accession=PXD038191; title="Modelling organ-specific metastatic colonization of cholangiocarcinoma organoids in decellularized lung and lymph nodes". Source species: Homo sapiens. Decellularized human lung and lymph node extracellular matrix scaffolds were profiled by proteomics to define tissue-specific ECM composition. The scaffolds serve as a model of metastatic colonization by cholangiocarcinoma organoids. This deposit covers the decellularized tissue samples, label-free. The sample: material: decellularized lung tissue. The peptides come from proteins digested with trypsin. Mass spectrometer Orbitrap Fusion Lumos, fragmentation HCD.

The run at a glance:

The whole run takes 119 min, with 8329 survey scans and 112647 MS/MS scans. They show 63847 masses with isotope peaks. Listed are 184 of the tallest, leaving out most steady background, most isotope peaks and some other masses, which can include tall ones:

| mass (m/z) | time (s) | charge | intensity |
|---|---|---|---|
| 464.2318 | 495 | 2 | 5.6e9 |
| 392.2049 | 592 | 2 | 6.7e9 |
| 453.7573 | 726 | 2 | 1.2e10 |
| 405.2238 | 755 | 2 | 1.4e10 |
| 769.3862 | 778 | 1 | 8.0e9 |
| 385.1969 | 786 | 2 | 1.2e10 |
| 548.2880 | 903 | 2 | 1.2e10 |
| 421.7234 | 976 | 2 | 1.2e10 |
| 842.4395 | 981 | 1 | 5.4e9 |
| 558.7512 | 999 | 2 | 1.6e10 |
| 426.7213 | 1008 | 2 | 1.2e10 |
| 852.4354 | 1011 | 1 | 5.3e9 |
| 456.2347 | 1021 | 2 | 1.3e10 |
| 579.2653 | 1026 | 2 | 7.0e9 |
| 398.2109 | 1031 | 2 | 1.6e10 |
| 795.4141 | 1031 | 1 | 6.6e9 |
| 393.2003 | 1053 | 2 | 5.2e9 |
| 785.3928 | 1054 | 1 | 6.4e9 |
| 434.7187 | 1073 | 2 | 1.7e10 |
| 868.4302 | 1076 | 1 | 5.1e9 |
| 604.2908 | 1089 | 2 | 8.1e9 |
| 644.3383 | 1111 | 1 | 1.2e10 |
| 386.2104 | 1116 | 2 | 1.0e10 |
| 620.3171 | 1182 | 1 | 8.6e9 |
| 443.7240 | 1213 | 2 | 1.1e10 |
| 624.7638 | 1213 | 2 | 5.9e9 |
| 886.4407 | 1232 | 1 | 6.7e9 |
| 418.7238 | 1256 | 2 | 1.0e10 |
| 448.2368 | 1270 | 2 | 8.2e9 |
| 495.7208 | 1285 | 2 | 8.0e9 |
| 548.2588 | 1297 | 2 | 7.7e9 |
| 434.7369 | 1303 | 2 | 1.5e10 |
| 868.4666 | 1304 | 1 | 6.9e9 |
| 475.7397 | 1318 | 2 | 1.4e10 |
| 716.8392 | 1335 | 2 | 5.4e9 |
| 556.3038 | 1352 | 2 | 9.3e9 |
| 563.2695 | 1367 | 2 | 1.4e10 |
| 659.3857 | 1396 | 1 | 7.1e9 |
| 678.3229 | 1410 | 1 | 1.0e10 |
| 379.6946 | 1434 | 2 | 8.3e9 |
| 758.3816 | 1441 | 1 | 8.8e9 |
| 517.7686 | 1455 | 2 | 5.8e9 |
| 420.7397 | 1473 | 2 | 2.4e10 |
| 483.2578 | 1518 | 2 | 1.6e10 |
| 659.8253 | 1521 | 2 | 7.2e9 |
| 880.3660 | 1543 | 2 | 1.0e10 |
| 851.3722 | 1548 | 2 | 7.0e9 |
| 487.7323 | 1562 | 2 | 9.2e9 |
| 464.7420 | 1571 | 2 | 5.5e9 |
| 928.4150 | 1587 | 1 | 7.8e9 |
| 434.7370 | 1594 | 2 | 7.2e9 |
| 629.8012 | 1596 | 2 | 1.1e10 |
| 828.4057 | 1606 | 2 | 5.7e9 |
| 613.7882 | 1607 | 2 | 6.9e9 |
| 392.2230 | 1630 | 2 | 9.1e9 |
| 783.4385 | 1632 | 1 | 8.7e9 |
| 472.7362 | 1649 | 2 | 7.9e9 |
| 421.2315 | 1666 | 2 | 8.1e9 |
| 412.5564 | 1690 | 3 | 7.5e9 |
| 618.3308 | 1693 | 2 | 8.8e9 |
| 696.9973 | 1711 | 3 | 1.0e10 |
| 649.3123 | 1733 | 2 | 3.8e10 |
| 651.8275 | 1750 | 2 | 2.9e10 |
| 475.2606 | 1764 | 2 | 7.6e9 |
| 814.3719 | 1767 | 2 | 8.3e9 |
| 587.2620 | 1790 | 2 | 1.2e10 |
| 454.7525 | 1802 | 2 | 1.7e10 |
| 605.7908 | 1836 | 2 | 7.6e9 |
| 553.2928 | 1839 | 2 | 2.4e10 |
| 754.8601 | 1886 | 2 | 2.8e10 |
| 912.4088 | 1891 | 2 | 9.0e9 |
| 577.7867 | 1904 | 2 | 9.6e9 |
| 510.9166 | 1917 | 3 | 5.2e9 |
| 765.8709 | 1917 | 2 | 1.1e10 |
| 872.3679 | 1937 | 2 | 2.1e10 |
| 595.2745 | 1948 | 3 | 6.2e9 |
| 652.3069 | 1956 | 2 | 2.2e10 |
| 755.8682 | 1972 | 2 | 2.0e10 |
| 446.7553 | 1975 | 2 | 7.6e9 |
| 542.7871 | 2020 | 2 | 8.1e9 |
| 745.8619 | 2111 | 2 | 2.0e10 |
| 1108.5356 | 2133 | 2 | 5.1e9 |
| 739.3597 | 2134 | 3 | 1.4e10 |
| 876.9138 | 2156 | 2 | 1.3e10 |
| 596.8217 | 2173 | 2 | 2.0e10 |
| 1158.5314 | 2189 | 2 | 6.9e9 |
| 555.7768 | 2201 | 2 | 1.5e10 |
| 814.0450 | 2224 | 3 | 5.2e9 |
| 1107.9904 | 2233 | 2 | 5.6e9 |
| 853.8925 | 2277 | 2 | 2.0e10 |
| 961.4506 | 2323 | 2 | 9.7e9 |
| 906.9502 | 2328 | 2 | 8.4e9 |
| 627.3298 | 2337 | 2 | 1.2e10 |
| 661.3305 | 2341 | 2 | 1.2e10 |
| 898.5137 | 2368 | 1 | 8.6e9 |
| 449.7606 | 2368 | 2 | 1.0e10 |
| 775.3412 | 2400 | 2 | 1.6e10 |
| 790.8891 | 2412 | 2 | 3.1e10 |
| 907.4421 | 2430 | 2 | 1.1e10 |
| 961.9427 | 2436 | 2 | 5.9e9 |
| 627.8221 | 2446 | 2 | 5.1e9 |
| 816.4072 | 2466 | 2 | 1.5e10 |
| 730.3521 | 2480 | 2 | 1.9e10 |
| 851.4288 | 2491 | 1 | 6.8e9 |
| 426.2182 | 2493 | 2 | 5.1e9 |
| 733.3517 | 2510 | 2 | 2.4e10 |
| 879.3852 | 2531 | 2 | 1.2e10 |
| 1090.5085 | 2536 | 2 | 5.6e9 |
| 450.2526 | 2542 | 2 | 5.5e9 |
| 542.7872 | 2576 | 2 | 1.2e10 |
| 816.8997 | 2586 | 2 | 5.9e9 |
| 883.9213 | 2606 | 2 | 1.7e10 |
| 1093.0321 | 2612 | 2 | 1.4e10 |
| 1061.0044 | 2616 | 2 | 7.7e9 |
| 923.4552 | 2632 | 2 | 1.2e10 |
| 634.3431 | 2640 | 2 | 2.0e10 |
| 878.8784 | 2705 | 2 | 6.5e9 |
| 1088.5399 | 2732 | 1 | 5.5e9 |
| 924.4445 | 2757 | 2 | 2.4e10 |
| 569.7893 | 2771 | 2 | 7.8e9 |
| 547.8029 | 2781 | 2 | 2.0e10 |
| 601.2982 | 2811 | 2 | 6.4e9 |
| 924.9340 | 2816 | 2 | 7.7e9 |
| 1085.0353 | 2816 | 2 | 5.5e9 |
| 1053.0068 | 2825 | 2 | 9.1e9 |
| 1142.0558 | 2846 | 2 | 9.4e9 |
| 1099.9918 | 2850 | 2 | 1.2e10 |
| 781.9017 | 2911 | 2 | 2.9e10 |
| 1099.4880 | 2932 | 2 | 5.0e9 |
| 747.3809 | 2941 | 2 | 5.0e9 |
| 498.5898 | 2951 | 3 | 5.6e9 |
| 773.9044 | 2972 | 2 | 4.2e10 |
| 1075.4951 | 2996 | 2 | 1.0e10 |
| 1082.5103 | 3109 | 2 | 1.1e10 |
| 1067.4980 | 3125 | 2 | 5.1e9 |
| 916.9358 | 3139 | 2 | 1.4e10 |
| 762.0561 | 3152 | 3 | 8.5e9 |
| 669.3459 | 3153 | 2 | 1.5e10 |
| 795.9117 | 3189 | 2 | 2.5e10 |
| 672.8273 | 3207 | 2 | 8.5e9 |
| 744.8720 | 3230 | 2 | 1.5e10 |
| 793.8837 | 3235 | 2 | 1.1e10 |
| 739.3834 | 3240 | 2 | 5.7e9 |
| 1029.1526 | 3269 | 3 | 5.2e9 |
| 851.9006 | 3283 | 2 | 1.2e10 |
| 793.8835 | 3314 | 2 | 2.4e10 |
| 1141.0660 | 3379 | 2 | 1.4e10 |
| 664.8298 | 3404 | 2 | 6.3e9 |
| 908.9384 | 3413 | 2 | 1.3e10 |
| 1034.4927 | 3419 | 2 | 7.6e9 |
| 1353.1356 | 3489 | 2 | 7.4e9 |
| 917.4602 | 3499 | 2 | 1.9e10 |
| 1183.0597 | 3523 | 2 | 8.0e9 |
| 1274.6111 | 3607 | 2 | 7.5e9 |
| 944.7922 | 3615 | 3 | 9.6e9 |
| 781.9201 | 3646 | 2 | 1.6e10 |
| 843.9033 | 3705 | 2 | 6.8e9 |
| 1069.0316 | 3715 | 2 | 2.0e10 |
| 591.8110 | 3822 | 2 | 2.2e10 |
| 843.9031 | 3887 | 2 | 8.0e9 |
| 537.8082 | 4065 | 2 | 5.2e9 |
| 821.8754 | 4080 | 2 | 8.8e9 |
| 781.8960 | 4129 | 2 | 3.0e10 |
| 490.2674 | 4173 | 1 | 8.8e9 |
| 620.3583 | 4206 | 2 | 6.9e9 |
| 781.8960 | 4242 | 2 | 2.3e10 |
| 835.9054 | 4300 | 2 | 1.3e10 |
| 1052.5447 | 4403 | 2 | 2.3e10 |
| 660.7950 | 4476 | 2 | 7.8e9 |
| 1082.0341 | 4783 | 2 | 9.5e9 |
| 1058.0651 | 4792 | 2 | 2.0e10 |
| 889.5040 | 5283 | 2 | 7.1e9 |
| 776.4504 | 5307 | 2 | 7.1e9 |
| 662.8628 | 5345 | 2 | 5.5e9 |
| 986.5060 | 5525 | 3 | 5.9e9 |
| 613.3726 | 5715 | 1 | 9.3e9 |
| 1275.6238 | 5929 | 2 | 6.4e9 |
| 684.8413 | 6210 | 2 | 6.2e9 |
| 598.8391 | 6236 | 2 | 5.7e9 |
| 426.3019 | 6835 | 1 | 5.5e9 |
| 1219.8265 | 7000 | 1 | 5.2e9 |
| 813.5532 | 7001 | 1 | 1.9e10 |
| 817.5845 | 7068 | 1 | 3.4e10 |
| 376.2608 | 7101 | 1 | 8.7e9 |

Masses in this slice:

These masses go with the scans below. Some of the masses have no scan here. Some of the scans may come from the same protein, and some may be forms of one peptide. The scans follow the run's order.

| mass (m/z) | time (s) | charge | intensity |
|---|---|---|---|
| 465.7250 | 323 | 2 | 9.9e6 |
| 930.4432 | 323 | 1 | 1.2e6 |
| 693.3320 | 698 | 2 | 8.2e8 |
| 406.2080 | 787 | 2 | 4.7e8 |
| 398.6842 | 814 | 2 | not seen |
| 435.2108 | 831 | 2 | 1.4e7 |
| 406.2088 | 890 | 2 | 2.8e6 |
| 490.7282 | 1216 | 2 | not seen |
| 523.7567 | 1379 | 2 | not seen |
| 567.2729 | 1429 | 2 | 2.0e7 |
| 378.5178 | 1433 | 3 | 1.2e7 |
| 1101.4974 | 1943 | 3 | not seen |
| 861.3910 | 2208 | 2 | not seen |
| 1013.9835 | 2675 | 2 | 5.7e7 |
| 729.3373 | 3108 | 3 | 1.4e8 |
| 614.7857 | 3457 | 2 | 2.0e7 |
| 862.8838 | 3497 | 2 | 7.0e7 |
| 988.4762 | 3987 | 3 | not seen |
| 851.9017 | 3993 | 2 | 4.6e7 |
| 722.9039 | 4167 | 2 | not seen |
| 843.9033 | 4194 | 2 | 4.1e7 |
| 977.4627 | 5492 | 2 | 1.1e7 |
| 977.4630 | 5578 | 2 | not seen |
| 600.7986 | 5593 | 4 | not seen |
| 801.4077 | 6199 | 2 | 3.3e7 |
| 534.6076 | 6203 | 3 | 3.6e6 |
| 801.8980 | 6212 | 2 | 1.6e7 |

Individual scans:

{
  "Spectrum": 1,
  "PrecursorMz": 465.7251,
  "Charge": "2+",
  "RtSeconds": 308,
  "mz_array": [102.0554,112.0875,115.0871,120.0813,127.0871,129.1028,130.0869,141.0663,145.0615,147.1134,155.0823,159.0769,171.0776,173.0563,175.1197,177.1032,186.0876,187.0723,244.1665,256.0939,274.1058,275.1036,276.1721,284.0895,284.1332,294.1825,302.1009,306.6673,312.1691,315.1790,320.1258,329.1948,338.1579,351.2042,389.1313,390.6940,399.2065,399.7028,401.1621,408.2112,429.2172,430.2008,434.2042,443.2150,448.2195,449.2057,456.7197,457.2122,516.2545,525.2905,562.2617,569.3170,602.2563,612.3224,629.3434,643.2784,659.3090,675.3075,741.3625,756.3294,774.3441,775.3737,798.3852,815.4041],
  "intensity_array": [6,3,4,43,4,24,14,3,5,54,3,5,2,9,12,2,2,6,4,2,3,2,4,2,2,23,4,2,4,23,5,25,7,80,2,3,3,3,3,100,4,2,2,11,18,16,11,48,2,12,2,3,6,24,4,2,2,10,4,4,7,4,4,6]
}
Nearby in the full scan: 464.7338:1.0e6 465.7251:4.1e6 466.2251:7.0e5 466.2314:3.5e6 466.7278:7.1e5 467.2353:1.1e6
Leading candidate: DGESGRPGR - 0.99
Source protein: Collagen alpha-1(III) chain (COL3A1, P02461)
Identified fragments: y1 (175.1197) | y3 (329.1948) | y6++ (315.1790) | y8++ (408.2112) | b2 (173.0563) | b3 (302.1009) | b4 (389.1313) | b6 (602.2563) | b8 (756.3294) | y3-NH3 (312.1691) | y5-NH3 (525.2905) | y6-NH3 (612.3224) | y6-NH3++ (306.6673) | y7-NH3 (741.3625) | y8-NH3 (798.3852) | y8-H2O++ (399.2065) | b3-H2O (284.0895) | a2 (145.0615) | a3 (274.1058) | prec-H2O++ (456.7197) | prec-NH3++ (457.2122) | int. PG-CO (127.0871) | int. PG (155.0823) | int. GE-CO (159.0769) | int. GE (187.0723) | immonium E (102.0554) | immonium R-NH3 (112.0875)

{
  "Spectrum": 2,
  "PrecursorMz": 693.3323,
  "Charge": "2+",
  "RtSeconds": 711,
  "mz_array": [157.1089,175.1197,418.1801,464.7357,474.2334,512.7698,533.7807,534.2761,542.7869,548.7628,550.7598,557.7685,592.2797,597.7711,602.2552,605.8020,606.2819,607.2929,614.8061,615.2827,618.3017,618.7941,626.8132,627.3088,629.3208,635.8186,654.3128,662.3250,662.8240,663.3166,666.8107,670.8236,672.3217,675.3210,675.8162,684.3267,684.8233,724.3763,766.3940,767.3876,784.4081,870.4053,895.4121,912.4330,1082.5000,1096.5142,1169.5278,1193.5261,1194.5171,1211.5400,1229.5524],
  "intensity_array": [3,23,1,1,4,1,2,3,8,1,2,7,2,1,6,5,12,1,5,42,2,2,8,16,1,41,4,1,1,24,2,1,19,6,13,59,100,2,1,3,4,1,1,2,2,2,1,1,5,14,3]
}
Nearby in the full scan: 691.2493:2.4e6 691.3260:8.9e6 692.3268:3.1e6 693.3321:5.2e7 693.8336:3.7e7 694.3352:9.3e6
Compared with scan 1, this peptide measures about 455.21 Da heavier. The peaks in common include scan 1's b6 and y1. Shifted by that mass, divided by the ion's charge: scan 1's b8 to 1211.5400 (b12 here), y3 to 784.4081 (y7 here), y6++ to 542.7869 (y10++ here), y8++ to 635.8186 (y12++ here).
Leading candidate: DGESGRPGRP[+15.9949]GER - 0.75
Source protein: Collagen alpha-1(III) chain (COL3A1, P02461), if the peptide is right
Identified fragments: y1 (175.1197) | y4 (474.2334) | y7 (784.4081) | y10++ (542.7869) | y12++ (635.8186) | b6 (602.2552) | b9 (912.4330) | b11 (1082.5000) | b12 (1211.5400) | b12++ (606.2819) | y1-H2O (157.1089) | y7-H2O (766.3940) | y7-NH3 (767.3876) | y10-H2O++ (533.7807) | y10-NH3++ (534.2761) | y12-H2O++ (626.8132) | y12-NH3++ (627.3088) | b9-NH3 (895.4121) | b12-H2O (1193.5261) | b12-NH3 (1194.5171) | prec-H2O++ (684.3267) | prec-NH3++ (684.8233)

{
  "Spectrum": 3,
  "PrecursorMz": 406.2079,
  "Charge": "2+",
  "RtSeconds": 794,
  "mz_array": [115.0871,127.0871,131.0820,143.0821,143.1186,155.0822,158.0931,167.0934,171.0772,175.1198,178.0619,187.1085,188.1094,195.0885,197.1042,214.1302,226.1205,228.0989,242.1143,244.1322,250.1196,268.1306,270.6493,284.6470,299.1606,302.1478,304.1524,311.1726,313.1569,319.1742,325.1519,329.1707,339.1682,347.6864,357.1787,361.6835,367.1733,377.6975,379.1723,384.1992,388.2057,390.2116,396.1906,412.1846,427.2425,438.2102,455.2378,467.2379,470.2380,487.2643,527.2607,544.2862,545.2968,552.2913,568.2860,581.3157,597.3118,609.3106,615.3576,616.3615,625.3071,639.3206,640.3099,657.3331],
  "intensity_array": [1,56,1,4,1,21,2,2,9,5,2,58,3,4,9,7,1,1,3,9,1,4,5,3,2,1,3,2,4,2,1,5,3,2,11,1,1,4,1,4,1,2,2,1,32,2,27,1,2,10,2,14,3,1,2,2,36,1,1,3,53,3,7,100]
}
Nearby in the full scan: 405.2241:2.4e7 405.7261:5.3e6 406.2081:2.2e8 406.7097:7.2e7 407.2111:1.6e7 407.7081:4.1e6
Leading candidate: GPAGERGAP - 0.90
Source protein: Collagen alpha-1(III) chain (COL3A1, P02461)
Identified fragments: y2 (187.1085) | y3 (244.1322) | y7 (657.3331) | y7++ (329.1707) | y8++ (377.6975) | b2 (155.0822) | b3 (226.1205) | b5 (412.1846) | b6 (568.2860) | b6++ (284.6470) | b7 (625.3071) | b7++ (313.1569) | y7-H2O (639.3206) | y7-NH3 (640.3099) | b7-H2O++ (304.1524) | a2 (127.0871) | a7 (597.3118) | int. RG (214.1302) | y2 isotope (188.1094)

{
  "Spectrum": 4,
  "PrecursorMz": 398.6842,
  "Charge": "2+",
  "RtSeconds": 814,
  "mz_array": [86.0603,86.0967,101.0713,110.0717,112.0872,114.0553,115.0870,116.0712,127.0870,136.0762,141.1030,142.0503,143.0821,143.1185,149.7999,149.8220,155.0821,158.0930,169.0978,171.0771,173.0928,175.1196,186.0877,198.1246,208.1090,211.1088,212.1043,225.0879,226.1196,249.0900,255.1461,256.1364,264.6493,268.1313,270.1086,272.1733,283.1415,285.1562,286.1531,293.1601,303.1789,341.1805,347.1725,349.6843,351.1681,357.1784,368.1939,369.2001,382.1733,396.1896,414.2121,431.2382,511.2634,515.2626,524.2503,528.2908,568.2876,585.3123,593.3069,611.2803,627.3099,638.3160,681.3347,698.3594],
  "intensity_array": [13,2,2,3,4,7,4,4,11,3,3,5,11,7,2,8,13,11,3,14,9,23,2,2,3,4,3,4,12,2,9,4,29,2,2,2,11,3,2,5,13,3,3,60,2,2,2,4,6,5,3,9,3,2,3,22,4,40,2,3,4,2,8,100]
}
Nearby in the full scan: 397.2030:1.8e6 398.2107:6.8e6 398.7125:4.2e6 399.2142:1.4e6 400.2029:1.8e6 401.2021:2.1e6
Leading candidate: no reliable match

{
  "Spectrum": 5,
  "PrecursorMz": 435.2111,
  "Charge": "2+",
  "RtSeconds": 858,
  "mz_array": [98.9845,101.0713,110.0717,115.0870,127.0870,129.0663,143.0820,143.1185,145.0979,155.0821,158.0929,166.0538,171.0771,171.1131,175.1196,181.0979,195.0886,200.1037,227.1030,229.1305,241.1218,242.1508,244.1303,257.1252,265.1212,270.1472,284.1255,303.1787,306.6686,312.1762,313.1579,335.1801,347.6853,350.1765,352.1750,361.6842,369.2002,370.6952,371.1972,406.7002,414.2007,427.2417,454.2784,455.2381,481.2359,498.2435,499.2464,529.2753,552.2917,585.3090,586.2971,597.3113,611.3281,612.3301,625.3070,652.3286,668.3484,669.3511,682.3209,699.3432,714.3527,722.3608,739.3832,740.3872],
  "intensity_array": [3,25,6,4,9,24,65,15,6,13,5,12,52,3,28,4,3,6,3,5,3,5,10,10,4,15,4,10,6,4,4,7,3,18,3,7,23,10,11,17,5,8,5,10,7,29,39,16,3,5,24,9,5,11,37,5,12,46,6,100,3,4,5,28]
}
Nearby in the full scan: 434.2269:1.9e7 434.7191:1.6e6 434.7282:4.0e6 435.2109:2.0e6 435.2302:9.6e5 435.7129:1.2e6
Leading candidate: GP[+15.9949]P[+15.9949]GP[+15.9949]SGPR - 0.35; else GP[+15.9949]P[+15.9949]GPSGP[+15.9949]R - 0.30
Source protein: Collagen alpha-1(III) chain (COL3A1, P02461) (or a close relative), if the peptide is right
Identified fragments for the leading candidate: y1 (175.1196) | y5 (529.2753) | y6 (586.2971) | y7 (699.3432) | y7++ (350.1765) | y8++ (406.7002) | b2 (171.0771) | b3 (284.1255) | y1-NH3 (158.0929) | y4-NH3++ (200.1037) | y7-NH3 (682.3209) | a2 (143.0820)

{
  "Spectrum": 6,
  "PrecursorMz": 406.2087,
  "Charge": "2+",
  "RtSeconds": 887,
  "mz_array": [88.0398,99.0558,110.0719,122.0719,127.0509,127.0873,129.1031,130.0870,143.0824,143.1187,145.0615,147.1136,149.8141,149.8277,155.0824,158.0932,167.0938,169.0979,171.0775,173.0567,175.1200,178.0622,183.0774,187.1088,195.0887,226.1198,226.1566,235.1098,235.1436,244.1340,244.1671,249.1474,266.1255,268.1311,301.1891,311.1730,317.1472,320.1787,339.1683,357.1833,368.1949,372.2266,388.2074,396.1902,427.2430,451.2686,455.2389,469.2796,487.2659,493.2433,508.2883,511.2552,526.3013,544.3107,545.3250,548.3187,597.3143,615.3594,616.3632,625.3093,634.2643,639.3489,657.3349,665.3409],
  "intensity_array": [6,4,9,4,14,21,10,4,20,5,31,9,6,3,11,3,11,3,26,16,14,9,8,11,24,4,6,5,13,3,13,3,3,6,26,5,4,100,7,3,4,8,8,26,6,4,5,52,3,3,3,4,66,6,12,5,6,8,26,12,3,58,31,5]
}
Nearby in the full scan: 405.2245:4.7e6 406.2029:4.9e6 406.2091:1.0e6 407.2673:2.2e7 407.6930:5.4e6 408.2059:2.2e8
Leading candidate: none found

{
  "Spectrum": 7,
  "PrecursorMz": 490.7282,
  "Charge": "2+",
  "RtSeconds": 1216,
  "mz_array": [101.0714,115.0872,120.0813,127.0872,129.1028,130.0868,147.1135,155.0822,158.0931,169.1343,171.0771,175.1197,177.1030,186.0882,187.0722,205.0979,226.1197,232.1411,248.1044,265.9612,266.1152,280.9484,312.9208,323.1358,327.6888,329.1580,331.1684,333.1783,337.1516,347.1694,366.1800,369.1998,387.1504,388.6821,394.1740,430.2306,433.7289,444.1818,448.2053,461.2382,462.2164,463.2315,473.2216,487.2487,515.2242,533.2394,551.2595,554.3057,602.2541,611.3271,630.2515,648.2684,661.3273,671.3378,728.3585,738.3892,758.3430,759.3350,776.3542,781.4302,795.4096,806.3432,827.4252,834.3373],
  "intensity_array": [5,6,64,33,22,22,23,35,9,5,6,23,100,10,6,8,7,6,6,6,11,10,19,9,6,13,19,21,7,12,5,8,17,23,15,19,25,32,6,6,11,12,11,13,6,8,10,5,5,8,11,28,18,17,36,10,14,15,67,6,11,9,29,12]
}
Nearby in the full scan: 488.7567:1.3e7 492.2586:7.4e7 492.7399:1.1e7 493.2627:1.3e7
Leading candidate: GFDGRN[+0.9840]GEK - 0.99
Source protein: Collagen alpha-1(III) chain (COL3A1, P02461)
Identified fragments: y1 (147.1135) | y3 (333.1783) | y4 (448.2053) | y6 (661.3273) | y6++ (331.1684) | y7 (776.3542) | y7++ (388.6821) | y8++ (462.2164) | b2 (205.0979) | b8 (834.3373) | y1-H2O (129.1028) | y1-NH3 (130.0868) | y7-H2O (758.3430) | y7-NH3 (759.3350) | a2 (177.1030) | a8 (806.3432) | int. GE (187.0722) | int. DGR (329.1580) | int. DGRN[+0.9840] (444.1818) | immonium F (120.0813)

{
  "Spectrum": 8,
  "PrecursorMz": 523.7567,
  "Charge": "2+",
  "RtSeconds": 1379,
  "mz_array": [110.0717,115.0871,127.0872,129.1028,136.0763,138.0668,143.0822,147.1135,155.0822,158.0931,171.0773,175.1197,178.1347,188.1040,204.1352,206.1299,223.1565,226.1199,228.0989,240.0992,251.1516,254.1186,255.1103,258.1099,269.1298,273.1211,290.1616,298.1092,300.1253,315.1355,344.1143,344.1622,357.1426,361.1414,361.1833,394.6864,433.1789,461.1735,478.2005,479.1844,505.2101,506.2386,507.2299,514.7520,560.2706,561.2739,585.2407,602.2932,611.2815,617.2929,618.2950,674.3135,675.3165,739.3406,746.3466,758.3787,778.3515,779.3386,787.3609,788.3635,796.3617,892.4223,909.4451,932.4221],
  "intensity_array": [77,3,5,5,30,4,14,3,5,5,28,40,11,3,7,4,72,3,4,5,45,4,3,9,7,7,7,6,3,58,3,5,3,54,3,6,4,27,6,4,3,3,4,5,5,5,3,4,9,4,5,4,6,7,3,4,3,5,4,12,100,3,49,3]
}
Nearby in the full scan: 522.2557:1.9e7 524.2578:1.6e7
Leading candidate: HLGQSYADR - 0.99
Source protein: Collagen alpha-1(III) chain (COL3A1, P02461)
Identified fragments: y1 (175.1197) | y3 (361.1833) | y5 (611.2815) | y6 (739.3406) | y7 (796.3617) | y8 (909.4451) | b2 (251.1516) | y1-NH3 (158.0931) | y2-NH3 (273.1211) | y7-H2O (778.3515) | y7-NH3 (779.3386) | y8-NH3 (892.4223) | b3-H2O (290.1616) | b5-NH3 (506.2386) | a2 (223.1565) | prec-H2O++ (514.7520) | immonium H (110.0717) | immonium Y (136.0763)

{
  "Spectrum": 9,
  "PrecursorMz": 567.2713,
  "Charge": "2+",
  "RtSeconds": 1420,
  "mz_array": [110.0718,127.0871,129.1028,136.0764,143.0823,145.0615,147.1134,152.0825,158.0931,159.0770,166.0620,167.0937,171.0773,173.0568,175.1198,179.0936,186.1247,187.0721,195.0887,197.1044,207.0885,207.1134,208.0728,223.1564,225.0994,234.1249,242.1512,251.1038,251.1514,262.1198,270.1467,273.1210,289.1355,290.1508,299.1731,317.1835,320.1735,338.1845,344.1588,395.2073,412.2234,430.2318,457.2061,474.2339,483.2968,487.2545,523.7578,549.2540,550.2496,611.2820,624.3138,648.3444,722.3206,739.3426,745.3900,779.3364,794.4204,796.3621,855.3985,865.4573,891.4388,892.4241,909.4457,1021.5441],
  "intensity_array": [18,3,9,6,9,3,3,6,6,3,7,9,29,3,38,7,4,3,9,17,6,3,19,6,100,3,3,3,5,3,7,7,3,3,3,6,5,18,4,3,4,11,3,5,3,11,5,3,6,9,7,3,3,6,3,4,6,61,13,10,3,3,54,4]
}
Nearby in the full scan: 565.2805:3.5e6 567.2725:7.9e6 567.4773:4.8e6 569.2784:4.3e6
Against scan 8, this peptide measures about 87.03 Da heavier. Shared peaks include scan 8's y1, y5, y6, y7 and y8. Moved by the same mass: that scan's b2 to 338.1845 (b3 here).
Leading candidate: SHLGQSYADR - 0.99
Source protein: Collagen alpha-1(III) chain (COL3A1, P02461)
Identified fragments: y1 (175.1198) | y2 (290.1508) | y5 (611.2820) | y6 (739.3426) | y7 (796.3621) | y8 (909.4457) | y9++ (523.7578) | b2 (225.0994) | b3 (338.1845) | b4 (395.2073) | y1-NH3 (158.0931) | y2-NH3 (273.1210) | y3-NH3 (344.1588) | y6-NH3 (722.3206) | y7-NH3 (779.3364) | y8-H2O (891.4388) | y8-NH3 (892.4241) | b2-H2O (207.0885) | b3-H2O (320.1735) | a2 (197.1044) | int. AD-CO (159.0770) | int. AD (187.0721) | int. HL-CO (223.1564) | int. SY (251.1038) | int. HL (251.1514) | int. LGQ (299.1731) | immonium H (110.0718) | immonium Y (136.0764)

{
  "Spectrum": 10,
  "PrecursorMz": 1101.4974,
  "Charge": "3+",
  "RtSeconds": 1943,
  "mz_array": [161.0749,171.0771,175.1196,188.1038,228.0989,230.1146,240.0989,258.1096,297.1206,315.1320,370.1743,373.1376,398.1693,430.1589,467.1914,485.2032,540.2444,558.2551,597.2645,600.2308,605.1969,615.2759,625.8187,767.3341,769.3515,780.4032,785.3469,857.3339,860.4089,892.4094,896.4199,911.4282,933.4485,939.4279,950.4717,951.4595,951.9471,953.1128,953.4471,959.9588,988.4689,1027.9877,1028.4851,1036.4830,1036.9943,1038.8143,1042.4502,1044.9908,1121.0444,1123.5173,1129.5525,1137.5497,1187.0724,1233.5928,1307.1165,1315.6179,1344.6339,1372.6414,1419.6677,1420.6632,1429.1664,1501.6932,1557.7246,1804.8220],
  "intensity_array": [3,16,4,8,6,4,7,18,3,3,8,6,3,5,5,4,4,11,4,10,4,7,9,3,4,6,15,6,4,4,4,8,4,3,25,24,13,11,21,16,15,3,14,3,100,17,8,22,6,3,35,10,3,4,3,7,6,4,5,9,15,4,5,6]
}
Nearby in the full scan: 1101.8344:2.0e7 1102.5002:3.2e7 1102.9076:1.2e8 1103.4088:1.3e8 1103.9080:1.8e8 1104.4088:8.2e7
Leading candidate: GMP[+15.9949]GSP[+15.9949]GGP[+15.9949]GSDGKPGPP[+15.9949]GSQGESGRP[+15.9949]GPP[+15.9949]GPSGPR - 0.30
Source protein: Collagen alpha-1(III) chain (COL3A1, P02461), if the peptide is right
Identified fragments: y1 (175.1196) | y8 (780.4032) | y10 (950.4717) | y13++ (625.8187) | y19++ (911.4282) | y20++ (959.9588) | y21++ (988.4689) | y22++ (1036.9943) | y24++ (1129.5525) | y25++ (1187.0724) | y28++ (1315.6179) | y30++ (1372.6414) | y31++ (1429.1664) | y34++ (1557.7246) | y34+++ (1038.8143) | y10-NH3 (933.4485) | y13-NH3 (1233.5928) | y15-NH3 (1419.6677) | y19-NH3 (1804.8220) | y22-H2O++ (1027.9877) | y22-NH3++ (1028.4851) | y24-NH3++ (1121.0444) | y28-NH3++ (1307.1165) | y31-NH3++ (1420.6632) | a2 (161.0749) | int. P[+15.9949]G (171.0771) | int. P[+15.9949]GG (228.0989) | int. P[+15.9949]GS-H2O (240.0989) | int. P[+15.9949]GS (258.1096) | int. QGE-H2O (297.1206) | int. QGE (315.1320) | int. P[+15.9949]GSD (373.1376) | int. P[+15.9949]GGP[+15.9949]G (398.1693) | int. P[+15.9949]GSDG (430.1589) | int. P[+15.9949]GSP[+15.9949]GG (485.2032) | int. PP[+15.9949]GSQG (540.2444) | int. P[+15.9949]GSDGK (558.2551)

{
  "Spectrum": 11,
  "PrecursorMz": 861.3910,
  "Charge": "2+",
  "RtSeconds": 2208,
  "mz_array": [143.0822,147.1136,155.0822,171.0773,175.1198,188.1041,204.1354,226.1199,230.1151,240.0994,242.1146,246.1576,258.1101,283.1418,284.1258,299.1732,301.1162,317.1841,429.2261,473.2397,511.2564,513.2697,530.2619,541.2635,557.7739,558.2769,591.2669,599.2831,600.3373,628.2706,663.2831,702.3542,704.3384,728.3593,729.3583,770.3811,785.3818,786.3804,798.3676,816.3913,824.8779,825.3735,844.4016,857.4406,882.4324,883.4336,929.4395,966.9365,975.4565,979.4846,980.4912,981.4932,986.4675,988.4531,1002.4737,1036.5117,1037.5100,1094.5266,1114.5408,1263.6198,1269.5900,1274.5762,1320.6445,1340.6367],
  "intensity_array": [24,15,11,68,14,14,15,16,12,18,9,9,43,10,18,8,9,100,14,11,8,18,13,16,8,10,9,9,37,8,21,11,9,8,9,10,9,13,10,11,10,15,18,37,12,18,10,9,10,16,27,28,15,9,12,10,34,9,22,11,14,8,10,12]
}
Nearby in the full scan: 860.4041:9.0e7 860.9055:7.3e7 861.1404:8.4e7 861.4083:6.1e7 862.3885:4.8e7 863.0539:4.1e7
Leading candidate: N[+0.9840]GETGPQ[+0.9840]GPPGPTGPGGDK - 0.30; else N[+0.9840]GETGPQGPPGPTGPGGDK as its M+1 isotope - 0.25; else NGETGPQ[+0.9840]GPPGPTGPGGDK as its M+1 isotope - 0.15
Source protein: Collagen alpha-1(III) chain (COL3A1, P02461), if the peptide is right
Identified fragments for the leading candidate: y1 (147.1136) | y5 (473.2397) | y6 (530.2619) | y8 (728.3593) | y9 (785.3818) | y10 (882.4324) | y11 (979.4846) | y12 (1036.5117)

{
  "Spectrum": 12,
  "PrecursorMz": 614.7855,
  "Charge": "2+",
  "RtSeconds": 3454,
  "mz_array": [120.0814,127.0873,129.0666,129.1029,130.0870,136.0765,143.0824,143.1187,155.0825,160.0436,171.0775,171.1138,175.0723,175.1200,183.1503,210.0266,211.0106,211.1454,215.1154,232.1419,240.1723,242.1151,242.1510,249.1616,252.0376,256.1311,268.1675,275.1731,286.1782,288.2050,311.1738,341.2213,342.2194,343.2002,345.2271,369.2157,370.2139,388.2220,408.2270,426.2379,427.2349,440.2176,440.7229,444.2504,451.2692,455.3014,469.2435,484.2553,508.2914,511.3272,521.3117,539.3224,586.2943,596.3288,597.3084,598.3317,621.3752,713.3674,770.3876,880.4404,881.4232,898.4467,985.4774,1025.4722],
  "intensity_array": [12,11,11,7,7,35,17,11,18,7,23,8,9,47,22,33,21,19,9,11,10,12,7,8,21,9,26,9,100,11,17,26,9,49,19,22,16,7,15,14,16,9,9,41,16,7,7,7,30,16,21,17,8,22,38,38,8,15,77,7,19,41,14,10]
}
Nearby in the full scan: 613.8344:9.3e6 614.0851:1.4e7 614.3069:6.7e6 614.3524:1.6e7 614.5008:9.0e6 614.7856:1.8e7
Leading candidate: AGN[+0.9840]SQGDFYIR - 0.98
Source protein: EGF-containing fibulin-like extracellular matrix protein 2 (EFEMP2, O95967)
Identified fragments: y1 (175.1200) | y2 (288.2050) | y3 (451.2692) | y5 (713.3674) | y6 (770.3876) | y7 (898.4467) | y8 (985.4774) | b2 (129.0666) | y7-H2O (880.4404) | y7-NH3 (881.4232) | y7-H2O++ (440.7229) | immonium F (120.0814) | immonium Y (136.0765)

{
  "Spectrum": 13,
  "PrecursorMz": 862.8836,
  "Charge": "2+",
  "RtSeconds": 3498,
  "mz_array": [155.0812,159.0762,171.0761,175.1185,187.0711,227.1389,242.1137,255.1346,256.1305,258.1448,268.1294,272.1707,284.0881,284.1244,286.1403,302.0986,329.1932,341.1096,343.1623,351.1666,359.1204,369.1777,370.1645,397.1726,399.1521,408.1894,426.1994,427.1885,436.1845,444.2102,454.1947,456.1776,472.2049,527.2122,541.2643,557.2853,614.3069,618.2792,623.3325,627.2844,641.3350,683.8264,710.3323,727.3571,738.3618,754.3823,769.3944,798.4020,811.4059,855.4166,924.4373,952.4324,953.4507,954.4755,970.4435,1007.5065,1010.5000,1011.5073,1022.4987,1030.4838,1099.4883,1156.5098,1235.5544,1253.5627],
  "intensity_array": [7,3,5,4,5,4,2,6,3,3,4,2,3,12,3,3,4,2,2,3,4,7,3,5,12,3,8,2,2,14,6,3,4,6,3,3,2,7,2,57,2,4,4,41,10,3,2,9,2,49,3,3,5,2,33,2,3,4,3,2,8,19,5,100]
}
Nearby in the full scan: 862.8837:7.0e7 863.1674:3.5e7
Leading candidate: GEN[+0.9840]GLPGEN[+0.9840]GAP[+15.9949]GPMGPR - 0.99
Source protein: Collagen alpha-1(III) chain (COL3A1, P02461)
Identified fragments: y1 (175.1185) | y2 (272.1707) | y3 (329.1932) | y5 (557.2853) | y6 (614.3069) | y7 (727.3571) | y8 (798.4020) | y9 (855.4166) | y10 (970.4435) | y11 (1099.4883) | y12 (1156.5098) | y13 (1253.5627) | y13++ (627.2844) | y14++ (683.8264) | b2 (187.0711) | b3 (302.0986) | b4 (359.1204) | b5 (472.2049) | y7-NH3 (710.3323) | y13-H2O (1235.5544) | y13-H2O++ (618.2792) | b3-H2O (284.0881) | b4-H2O (341.1096) | b5-H2O (454.1947) | a2 (159.0762) | a5 (444.2102) | int. PG (155.0812) | int. P[+15.9949]G (171.0761) | int. GAP[+15.9949] (242.1137) | int. P[+15.9949]GP (268.1294) | int. PGE (284.1244) | int. N[+0.9840]GL (286.1403) | int. PGEN[+0.9840] (399.1521) | int. PGEN[+0.9840]GA (527.2122)

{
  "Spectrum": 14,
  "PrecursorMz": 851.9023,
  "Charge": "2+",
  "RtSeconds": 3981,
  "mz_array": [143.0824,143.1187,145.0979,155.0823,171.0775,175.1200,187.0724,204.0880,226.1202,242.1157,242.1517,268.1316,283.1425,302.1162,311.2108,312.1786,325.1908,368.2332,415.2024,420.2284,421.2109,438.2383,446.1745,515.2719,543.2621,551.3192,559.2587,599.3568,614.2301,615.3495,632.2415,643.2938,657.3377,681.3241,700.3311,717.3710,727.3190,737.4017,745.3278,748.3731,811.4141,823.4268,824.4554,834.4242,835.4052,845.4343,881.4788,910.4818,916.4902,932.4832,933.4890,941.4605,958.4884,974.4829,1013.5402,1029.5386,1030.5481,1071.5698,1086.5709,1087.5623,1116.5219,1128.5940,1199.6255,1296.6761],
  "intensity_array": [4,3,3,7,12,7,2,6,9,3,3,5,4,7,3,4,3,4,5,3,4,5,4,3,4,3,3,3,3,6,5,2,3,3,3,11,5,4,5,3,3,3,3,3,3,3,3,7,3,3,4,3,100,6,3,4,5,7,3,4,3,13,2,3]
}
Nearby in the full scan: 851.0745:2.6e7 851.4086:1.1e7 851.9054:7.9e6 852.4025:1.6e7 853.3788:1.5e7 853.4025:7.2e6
Leading candidate: GEM[+15.9949]GP[+15.9949]AGIP[+15.9949]GAP[+15.9949]GLMGAR - 0.30; else GEM[+15.9949]GP[+15.9949]AGIP[+15.9949]GAPGLM[+15.9949]GAR - 0.05
Source protein: Collagen alpha-1(III) chain (COL3A1, P02461), if the peptide is right
Identified fragments for the leading candidate: y1 (175.1200) | y7 (717.3710) | y9 (845.4343) | y10 (958.4884) | y11 (1071.5698) | y12 (1128.5940) | y13 (1199.6255) | b2 (187.0724) | b7 (632.2415) | b8 (745.3278) | y10-NH3 (941.4605) | b7-H2O (614.2301) | b8-CH4SO (681.3241) | b8-H2O (727.3190) | int. GP[+15.9949]-CO (143.0824) | int. GP[+15.9949] (171.0775) | int. GP[+15.9949]A (242.1157) | int. AGI (242.1517) | int. P[+15.9949]GLM (415.2024) | int. P[+15.9949]GLMGA (543.2621)

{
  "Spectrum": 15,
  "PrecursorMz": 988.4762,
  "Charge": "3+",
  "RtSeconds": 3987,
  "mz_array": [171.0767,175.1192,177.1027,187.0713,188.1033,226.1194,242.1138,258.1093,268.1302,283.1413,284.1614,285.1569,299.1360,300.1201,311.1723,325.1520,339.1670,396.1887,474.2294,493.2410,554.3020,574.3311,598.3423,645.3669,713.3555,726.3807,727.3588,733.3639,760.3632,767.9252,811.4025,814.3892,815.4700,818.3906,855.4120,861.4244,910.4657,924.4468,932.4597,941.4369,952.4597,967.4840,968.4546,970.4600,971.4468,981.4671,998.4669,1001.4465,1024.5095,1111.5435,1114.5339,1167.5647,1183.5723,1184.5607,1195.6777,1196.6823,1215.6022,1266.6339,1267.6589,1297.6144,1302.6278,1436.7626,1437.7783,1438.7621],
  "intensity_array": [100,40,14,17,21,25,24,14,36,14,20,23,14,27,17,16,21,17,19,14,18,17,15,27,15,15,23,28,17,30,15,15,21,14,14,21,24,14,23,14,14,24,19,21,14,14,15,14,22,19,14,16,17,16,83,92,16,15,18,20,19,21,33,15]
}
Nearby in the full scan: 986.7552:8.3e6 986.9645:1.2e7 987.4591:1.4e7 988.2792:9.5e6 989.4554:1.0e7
Leading candidate: NGEKGETGAPGLKGENGLPGEN[+0.9840]GAPGPM[+15.9949]GPR as its M+1 isotope - 0.35
Source protein: Collagen alpha-1(III) chain (COL3A1, P02461), if the peptide is right
Identified fragments: y1 (175.1192) | y7 (727.3588) | y9 (855.4120) | y10 (970.4600) | b10 (941.4369) | b11 (998.4669) | b12 (1111.5435) | b15++ (713.3555) | b20++ (932.4597) | y16-H2O++ (760.3632) | b6-H2O++ (299.1360)

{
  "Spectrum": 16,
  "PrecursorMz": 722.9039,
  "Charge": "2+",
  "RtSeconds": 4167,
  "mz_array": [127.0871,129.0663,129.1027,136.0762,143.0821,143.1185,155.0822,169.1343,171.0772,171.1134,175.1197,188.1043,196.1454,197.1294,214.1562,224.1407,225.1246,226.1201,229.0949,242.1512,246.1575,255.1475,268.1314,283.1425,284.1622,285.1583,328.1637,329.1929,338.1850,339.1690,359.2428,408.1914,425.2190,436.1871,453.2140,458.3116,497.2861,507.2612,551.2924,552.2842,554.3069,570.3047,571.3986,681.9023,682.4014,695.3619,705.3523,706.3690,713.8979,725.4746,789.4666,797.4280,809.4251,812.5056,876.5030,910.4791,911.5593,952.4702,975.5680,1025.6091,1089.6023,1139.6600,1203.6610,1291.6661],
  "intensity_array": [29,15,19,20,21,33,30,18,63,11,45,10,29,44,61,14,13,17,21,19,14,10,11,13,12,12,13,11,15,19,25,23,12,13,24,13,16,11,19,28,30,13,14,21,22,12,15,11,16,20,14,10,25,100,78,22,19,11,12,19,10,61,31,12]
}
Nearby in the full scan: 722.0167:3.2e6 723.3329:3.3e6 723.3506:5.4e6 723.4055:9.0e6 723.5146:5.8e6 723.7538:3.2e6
Leading candidate: QINNVSAM[+15.9949]LVLAR - 0.99
Source protein: EGF-containing fibulin-like extracellular matrix protein 2 (EFEMP2, O95967)
Identified fragments: y1 (175.1197) | y2 (246.1575) | y3 (359.2428) | y4 (458.3116) | y5 (571.3986) | y7 (789.4666) | y8 (876.5030) | y9 (975.5680) | y11 (1203.6610) | b2 (242.1512) | y7-CH4SO (725.4746) | y8-CH4SO (812.5056) | y10-CH4SO (1025.6091) | y11-CH4SO (1139.6600) | b2-H2O (224.1407) | b2-NH3 (225.1246) | b3-H2O (338.1850) | b3-NH3 (339.1690) | b4-NH3 (453.2140) | b5-H2O (551.2924) | b5-NH3 (552.2842) | a2 (214.1562) | prec-H2O++ (713.8979) | int. NNV (328.1637)

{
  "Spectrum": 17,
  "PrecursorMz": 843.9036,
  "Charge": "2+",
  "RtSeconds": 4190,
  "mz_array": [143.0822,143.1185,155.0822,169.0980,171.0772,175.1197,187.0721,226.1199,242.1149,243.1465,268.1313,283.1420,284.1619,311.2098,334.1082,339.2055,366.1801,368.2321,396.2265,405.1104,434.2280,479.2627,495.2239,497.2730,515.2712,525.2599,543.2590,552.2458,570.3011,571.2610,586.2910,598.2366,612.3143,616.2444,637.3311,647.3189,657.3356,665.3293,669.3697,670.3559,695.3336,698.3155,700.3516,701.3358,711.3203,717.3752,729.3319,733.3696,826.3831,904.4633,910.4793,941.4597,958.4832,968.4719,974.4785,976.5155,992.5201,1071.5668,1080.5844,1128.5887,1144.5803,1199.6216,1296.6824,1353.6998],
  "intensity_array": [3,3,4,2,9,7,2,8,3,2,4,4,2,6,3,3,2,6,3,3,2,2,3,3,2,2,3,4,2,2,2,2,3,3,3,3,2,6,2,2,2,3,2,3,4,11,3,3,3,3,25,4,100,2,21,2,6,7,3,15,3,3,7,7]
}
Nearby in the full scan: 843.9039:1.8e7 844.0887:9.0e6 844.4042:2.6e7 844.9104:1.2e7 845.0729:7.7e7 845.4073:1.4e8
Leading candidate: GEM[+15.9949]GPAGIPGAPGLM[+31.9898]GAR - 0.75
Source protein: Collagen alpha-1(III) chain (COL3A1, P02461), if the peptide is right
Identified fragments: y1 (175.1197) | y7 (733.3696) | y10 (958.4832) | y11 (1071.5668) | y12 (1128.5887) | y13 (1199.6216) | y14 (1296.6824) | y15 (1353.6998) | b2 (187.0721) | b3 (334.1082) | b7 (616.2444) | b8 (729.3319) | b9 (826.3831) | y10-NH3 (941.4597) | b6-CH4SO (495.2239) | b7-CH4SO (552.2458) | b7-H2O (598.2366) | b8-CH4SO (665.3293) | b8-H2O (711.3203) | a8 (701.3358) | int. GP (155.0822) | int. PA (169.0980) | int. GPA (226.1199) | int. GPAG (283.1420) | int. PAGI (339.2055)

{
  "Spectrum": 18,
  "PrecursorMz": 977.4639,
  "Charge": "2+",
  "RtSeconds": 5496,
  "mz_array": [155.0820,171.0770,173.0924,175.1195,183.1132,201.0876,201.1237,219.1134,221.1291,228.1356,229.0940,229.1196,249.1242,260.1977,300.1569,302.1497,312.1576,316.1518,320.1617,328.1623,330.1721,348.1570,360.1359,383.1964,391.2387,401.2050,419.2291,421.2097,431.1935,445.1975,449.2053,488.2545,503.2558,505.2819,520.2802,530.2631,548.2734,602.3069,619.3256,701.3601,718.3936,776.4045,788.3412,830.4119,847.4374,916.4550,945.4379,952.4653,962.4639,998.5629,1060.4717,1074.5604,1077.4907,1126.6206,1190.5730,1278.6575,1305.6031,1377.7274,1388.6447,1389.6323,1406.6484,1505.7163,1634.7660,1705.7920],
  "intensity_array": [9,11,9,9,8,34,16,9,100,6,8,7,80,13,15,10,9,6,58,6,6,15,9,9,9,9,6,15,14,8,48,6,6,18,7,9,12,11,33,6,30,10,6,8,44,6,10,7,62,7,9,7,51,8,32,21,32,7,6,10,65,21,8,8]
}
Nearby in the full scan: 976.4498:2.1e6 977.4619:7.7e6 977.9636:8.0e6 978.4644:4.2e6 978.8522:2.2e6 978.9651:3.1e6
Leading candidate: TFAEVTDLDN[+0.9840]EVNNMLK - 0.95
Source protein: Laminin subunit gamma-1 (LAMC1, P11047)
Identified fragments: y2 (260.1977) | y3 (391.2387) | y4 (505.2819) | y5 (619.3256) | y6 (718.3936) | y7 (847.4374) | y8 (962.4639) | y9 (1077.4907) | y10 (1190.5730) | y11 (1305.6031) | y12 (1406.6484) | y13 (1505.7163) | y14 (1634.7660) | y15 (1705.7920) | b2 (249.1242) | b3 (320.1617) | b4 (449.2053) | b5 (548.2734) | y4-NH3 (488.2545) | y7-NH3 (830.4119) | y8-NH3 (945.4379) | y9-NH3 (1060.4717) | y12-H2O (1388.6447) | y12-NH3 (1389.6323) | b3-H2O (302.1497) | b4-H2O (431.1935) | b5-H2O (530.2631) | a2 (221.1291) | a4 (421.2097) | a5 (520.2802) | int. AE-CO (173.0924) | int. VT-H2O (183.1132) | int. AE (201.0876) | int. VT (201.1237) | int. FA (219.1134) | int. NN (229.0940) | int. EV (229.1196) | int. AEV (300.1569) | int. VTD (316.1518) | int. VNN (328.1623) | int. FAE (348.1570) | int. NNM (360.1359) | int. AEVT (401.2050) | int. EVTD (445.1975)

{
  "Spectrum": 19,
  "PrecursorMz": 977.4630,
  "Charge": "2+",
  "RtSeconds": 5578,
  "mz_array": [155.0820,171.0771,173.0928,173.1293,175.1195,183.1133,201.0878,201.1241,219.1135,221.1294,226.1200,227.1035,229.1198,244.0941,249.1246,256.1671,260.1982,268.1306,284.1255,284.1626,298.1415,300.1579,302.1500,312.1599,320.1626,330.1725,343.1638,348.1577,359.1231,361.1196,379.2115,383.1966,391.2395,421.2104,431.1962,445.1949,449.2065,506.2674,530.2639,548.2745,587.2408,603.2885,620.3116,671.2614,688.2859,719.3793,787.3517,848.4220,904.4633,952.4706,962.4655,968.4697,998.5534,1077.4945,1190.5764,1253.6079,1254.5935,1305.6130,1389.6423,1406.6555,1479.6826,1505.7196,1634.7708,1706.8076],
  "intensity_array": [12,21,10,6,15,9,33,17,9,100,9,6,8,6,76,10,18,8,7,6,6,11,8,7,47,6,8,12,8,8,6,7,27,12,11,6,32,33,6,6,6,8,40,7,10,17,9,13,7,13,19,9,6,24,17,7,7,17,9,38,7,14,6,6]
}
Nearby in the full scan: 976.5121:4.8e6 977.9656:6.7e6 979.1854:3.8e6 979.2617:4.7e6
The same precursor as scan 18. A modification may sit on another residue here, which would move the fragments between the two sites. Shared peaks include that scan's y3, y8, y9, y10, y11, y12, y13 and y14.
Leading candidate: TFAEVTDLDNEVNN[+0.9840]MLK - 0.98
Source protein: Laminin subunit gamma-1 (LAMC1, P11047)
Identified fragments: y2 (260.1982) | y3 (391.2395) | y4 (506.2674) | y5 (620.3116) | y6 (719.3793) | y7 (848.4220) | y8 (962.4655) | y9 (1077.4945) | y10 (1190.5764) | y11 (1305.6130) | y12 (1406.6555) | y13 (1505.7196) | y14 (1634.7708) | b2 (249.1246) | b3 (320.1626) | b4 (449.2065) | b5 (548.2745) | y5-NH3 (603.2885) | b3-H2O (302.1500) | b4-H2O (431.1962) | b5-H2O (530.2639) | a2 (221.1294) | a4 (421.2104) | int. AE-CO (173.0928) | int. VT-CO (173.1293) | int. VT-H2O (183.1133) | int. AE (201.0878) | int. VT (201.1241) | int. FA (219.1135) | int. EV (229.1198) | int. NE (244.0941) | int. AEV (300.1579) | int. LDN (343.1638) | int. FAE (348.1577) | int. DNE (359.1231) | int. NN[+0.9840]M (361.1196) | int. EVTD (445.1949)

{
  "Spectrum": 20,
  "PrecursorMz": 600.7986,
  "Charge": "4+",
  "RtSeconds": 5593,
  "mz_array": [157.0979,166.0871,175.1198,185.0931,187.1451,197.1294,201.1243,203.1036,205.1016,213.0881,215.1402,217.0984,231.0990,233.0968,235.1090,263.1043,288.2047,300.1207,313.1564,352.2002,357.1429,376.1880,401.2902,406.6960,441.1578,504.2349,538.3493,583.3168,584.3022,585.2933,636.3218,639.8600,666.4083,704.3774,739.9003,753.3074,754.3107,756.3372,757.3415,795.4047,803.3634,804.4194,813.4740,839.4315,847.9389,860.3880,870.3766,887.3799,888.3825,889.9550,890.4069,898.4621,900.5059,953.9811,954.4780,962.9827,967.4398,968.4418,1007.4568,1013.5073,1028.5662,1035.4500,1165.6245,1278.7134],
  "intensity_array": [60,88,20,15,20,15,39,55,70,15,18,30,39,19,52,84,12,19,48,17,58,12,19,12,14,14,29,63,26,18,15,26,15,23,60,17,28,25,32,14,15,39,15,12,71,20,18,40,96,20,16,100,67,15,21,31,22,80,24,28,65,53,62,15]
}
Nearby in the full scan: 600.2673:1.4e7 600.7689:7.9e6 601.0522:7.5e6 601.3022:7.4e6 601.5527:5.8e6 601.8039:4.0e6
Leading candidate: unknown

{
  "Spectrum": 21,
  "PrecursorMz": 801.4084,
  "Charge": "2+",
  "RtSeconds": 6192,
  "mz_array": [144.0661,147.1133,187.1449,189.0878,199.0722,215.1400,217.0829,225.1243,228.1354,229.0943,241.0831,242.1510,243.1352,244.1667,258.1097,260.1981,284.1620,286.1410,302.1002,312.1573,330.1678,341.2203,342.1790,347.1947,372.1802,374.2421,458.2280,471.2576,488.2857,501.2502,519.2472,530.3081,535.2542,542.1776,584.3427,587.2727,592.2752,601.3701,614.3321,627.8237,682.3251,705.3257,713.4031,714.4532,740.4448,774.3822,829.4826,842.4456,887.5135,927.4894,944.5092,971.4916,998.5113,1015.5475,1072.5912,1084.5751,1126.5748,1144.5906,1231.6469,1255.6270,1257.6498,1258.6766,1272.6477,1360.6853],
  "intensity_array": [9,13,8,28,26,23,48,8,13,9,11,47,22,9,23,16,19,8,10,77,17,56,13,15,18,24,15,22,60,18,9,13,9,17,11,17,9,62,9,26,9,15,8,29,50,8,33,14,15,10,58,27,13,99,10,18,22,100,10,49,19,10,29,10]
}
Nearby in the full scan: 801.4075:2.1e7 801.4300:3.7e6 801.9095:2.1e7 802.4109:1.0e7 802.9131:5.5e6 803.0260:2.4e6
Leading candidate: DTLQEAN[+0.9840]DILNNLK - 0.99
Source protein: Laminin subunit gamma-1 (LAMC1, P11047)
Identified fragments: y1 (147.1133) | y2 (260.1981) | y3 (374.2421) | y4 (488.2857) | y5 (601.3701) | y6 (714.4532) | y7 (829.4826) | y8 (944.5092) | y9 (1015.5475) | y10 (1144.5906) | y11 (1272.6477) | b2 (217.0829) | b3 (330.1678) | b4 (458.2280) | b5 (587.2727) | y4-NH3 (471.2576) | y5-NH3 (584.3427) | y8-NH3 (927.4894) | y10-H2O (1126.5748) | y11-NH3 (1255.6270) | y11-H2O++ (627.8237) | b2-H2O (199.0722) | b3-H2O (312.1573) | a2 (189.0878) | int. TL-CO (187.1449) | int. TL (215.1400) | int. LN (228.1354) | int. NN (229.0943) | int. LQ (242.1510) | int. QE (258.1097) | int. AN[+0.9840]D (302.1002) | int. ILN (341.2203) | int. LNN (342.1790)

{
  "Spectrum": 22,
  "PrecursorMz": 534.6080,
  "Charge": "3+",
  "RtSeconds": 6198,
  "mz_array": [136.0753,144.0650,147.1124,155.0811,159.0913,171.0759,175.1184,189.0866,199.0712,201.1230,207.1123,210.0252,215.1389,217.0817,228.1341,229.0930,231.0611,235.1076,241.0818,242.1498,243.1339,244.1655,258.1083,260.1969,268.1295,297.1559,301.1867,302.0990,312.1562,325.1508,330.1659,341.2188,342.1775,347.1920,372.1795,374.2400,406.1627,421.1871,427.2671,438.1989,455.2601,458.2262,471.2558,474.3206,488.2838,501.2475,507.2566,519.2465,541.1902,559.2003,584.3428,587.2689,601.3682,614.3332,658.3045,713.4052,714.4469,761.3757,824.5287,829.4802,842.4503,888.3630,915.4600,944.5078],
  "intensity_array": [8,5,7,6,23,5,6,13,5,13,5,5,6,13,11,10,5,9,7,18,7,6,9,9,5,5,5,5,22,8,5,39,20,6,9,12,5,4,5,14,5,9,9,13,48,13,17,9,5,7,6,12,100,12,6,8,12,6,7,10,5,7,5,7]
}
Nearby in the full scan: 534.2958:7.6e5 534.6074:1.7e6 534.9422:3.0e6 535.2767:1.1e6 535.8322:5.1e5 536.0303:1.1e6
The same neutral mass as scan 21, at another charge and at about the same time. The peaks in common include that scan's y1, y2, y3, y4, y5, y6, y7 and y8.
Leading candidate: DTLQEAN[+0.9840]DILNNLK - 0.99
Source protein: Laminin subunit gamma-1 (LAMC1, P11047)
Identified fragments: y1 (147.1124) | y2 (260.1969) | y3 (374.2400) | y4 (488.2838) | y5 (601.3682) | y5++ (301.1867) | y6 (714.4469) | y7 (829.4802) | y8 (944.5078) | b2 (217.0817) | b3 (330.1659) | b4 (458.2262) | b5 (587.2689) | b6 (658.3045) | b8 (888.3630) | y4-NH3 (471.2558) | y5-NH3 (584.3428) | b2-H2O (199.0712) | b3-H2O (312.1562) | a2 (189.0866) | int. TL (215.1389) | int. LN (228.1341) | int. NN (229.0930) | int. N[+0.9840]D (231.0611) | int. LQ (242.1498) | int. QE (258.1083) | int. AN[+0.9840]D (302.0990) | int. ILN (341.2188) | int. LNN (342.1775) | int. ILNN (455.2601)

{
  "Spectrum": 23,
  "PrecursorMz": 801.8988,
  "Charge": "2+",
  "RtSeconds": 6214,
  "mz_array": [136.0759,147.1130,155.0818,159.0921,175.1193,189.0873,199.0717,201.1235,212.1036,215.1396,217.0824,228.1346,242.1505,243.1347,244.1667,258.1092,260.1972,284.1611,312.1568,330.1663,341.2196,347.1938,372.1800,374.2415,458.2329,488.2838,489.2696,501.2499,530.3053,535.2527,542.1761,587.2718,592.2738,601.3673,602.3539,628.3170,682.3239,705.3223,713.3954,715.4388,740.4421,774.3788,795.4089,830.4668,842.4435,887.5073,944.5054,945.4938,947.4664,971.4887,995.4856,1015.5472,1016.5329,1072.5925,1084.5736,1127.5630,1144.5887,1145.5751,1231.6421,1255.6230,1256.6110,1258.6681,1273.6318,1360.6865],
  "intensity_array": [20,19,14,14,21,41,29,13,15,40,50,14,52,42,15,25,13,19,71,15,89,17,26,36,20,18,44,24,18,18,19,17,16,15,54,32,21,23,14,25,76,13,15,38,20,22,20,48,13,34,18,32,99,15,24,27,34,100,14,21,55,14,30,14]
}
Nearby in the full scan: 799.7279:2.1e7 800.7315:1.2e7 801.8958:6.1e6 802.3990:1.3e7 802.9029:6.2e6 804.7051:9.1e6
Relative to scan 21, the neutral mass is about 0.98 Da heavier. Shared peaks include that scan's b2, b3, b5, y1, y2 and y3. Shifted by that mass: that scan's y4 to 489.2696, y5 to 602.3539, y6 to 715.4388, y7 to 830.4668, y8 to 945.4938.
Leading candidate: DTLQEAN[+0.9840]DILN[+0.9840]NLK - 0.95
Source protein: Laminin subunit gamma-1 (LAMC1, P11047)
Identified fragments: y1 (147.1130) | y2 (260.1972) | y3 (374.2415) | y4 (489.2696) | y5 (602.3539) | y6 (715.4388) | y7 (830.4668) | y8 (945.4938) | y9 (1016.5329) | y10 (1145.5751) | y11 (1273.6318) | b2 (217.0824) | b3 (330.1663) | b5 (587.2718) | y10-H2O (1127.5630) | y11-H2O (1255.6230) | y11-NH3 (1256.6110) | y11-H2O++ (628.3170) | b2-H2O (199.0717) | b3-H2O (312.1568) | a2 (189.0873) | int. TL (215.1396) | int. NL (228.1346) | int. LQ (242.1505) | int. QE (258.1092)

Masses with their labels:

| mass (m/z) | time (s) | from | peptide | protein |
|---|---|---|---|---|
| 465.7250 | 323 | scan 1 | DGESGRPGR | COL3A1 |
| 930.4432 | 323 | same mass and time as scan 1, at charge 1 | DGESGRPGR | COL3A1 |
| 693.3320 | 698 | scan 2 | DGESGRPGRP[+15.9949]GER (uncertain) | COL3A1, if the peptide is right |
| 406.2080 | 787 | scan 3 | GPAGERGAP | COL3A1 |
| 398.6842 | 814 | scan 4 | unassigned | - |
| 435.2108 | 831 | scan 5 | GP[+15.9949]P[+15.9949]GP[+15.9949]SGPR (only a guess) | COL3A1 (or a close relative), if the peptide is right |
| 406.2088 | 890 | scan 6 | unassigned | - |
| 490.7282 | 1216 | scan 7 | GFDGRN[+0.9840]GEK | COL3A1 |
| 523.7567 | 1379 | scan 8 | HLGQSYADR | COL3A1 |
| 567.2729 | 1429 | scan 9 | SHLGQSYADR | COL3A1 |
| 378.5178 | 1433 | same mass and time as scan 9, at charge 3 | SHLGQSYADR | COL3A1 |
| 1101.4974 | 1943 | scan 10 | GMP[+15.9949]GSP[+15.9949]GGP[+15.9949]GSDGKPGPP[+15.9949]GSQGESGRP[+15.9949]GPP[+15.9949]GPSGPR (only a guess) | COL3A1, if the peptide is right |
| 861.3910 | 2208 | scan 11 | N[+0.9840]GETGPQ[+0.9840]GPPGPTGPGGDK (only a guess) | COL3A1, if the peptide is right |
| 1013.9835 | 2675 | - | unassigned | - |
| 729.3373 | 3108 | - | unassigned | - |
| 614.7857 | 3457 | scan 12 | AGN[+0.9840]SQGDFYIR | EFEMP2 |
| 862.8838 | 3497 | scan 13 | GEN[+0.9840]GLPGEN[+0.9840]GAP[+15.9949]GPMGPR | COL3A1 |
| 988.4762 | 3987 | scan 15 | NGEKGETGAPGLKGENGLPGEN[+0.9840]GAPGPM[+15.9949]GPR as its M+1 isotope (only a guess) | COL3A1, if the peptide is right |
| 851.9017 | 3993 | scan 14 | GEM[+15.9949]GP[+15.9949]AGIP[+15.9949]GAP[+15.9949]GLMGAR (only a guess) | COL3A1, if the peptide is right |
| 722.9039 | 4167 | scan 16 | QINNVSAM[+15.9949]LVLAR | EFEMP2 |
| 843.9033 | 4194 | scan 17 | GEM[+15.9949]GPAGIPGAPGLM[+31.9898]GAR (uncertain) | COL3A1, if the peptide is right |
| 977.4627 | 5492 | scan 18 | TFAEVTDLDN[+0.9840]EVNNMLK | LAMC1 |
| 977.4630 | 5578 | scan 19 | TFAEVTDLDNEVNN[+0.9840]MLK | LAMC1 |
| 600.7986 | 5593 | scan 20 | unassigned | - |
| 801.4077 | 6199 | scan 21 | DTLQEAN[+0.9840]DILNNLK | LAMC1 |
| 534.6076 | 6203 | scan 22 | DTLQEAN[+0.9840]DILNNLK | LAMC1 |
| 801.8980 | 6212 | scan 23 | DTLQEAN[+0.9840]DILN[+0.9840]NLK | LAMC1 |

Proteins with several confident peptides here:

- Scans 1, 3, 7, 8, 9 and 13: 6 peptides of Collagen alpha-1(III) chain (COL3A1, P02461). These scans cover residues 33-42, 230-238, 267-275, 285-302 and 504-512 of its 1466 residues. Scans 2, 5, 10, 11, 14, 15 and 17 may belong here too.
- Scans 12 and 16: 2 peptides of EGF-containing fibulin-like extracellular matrix protein 2 (EFEMP2, O95967). These scans cover residues 380-403 of its 443 residues.
- Scans 18, 19, 21, 22 and 23: 2 peptides of Laminin subunit gamma-1 (LAMC1, P11047). These scans cover residues 1358-1371 and 1450-1466 of its 1609 residues.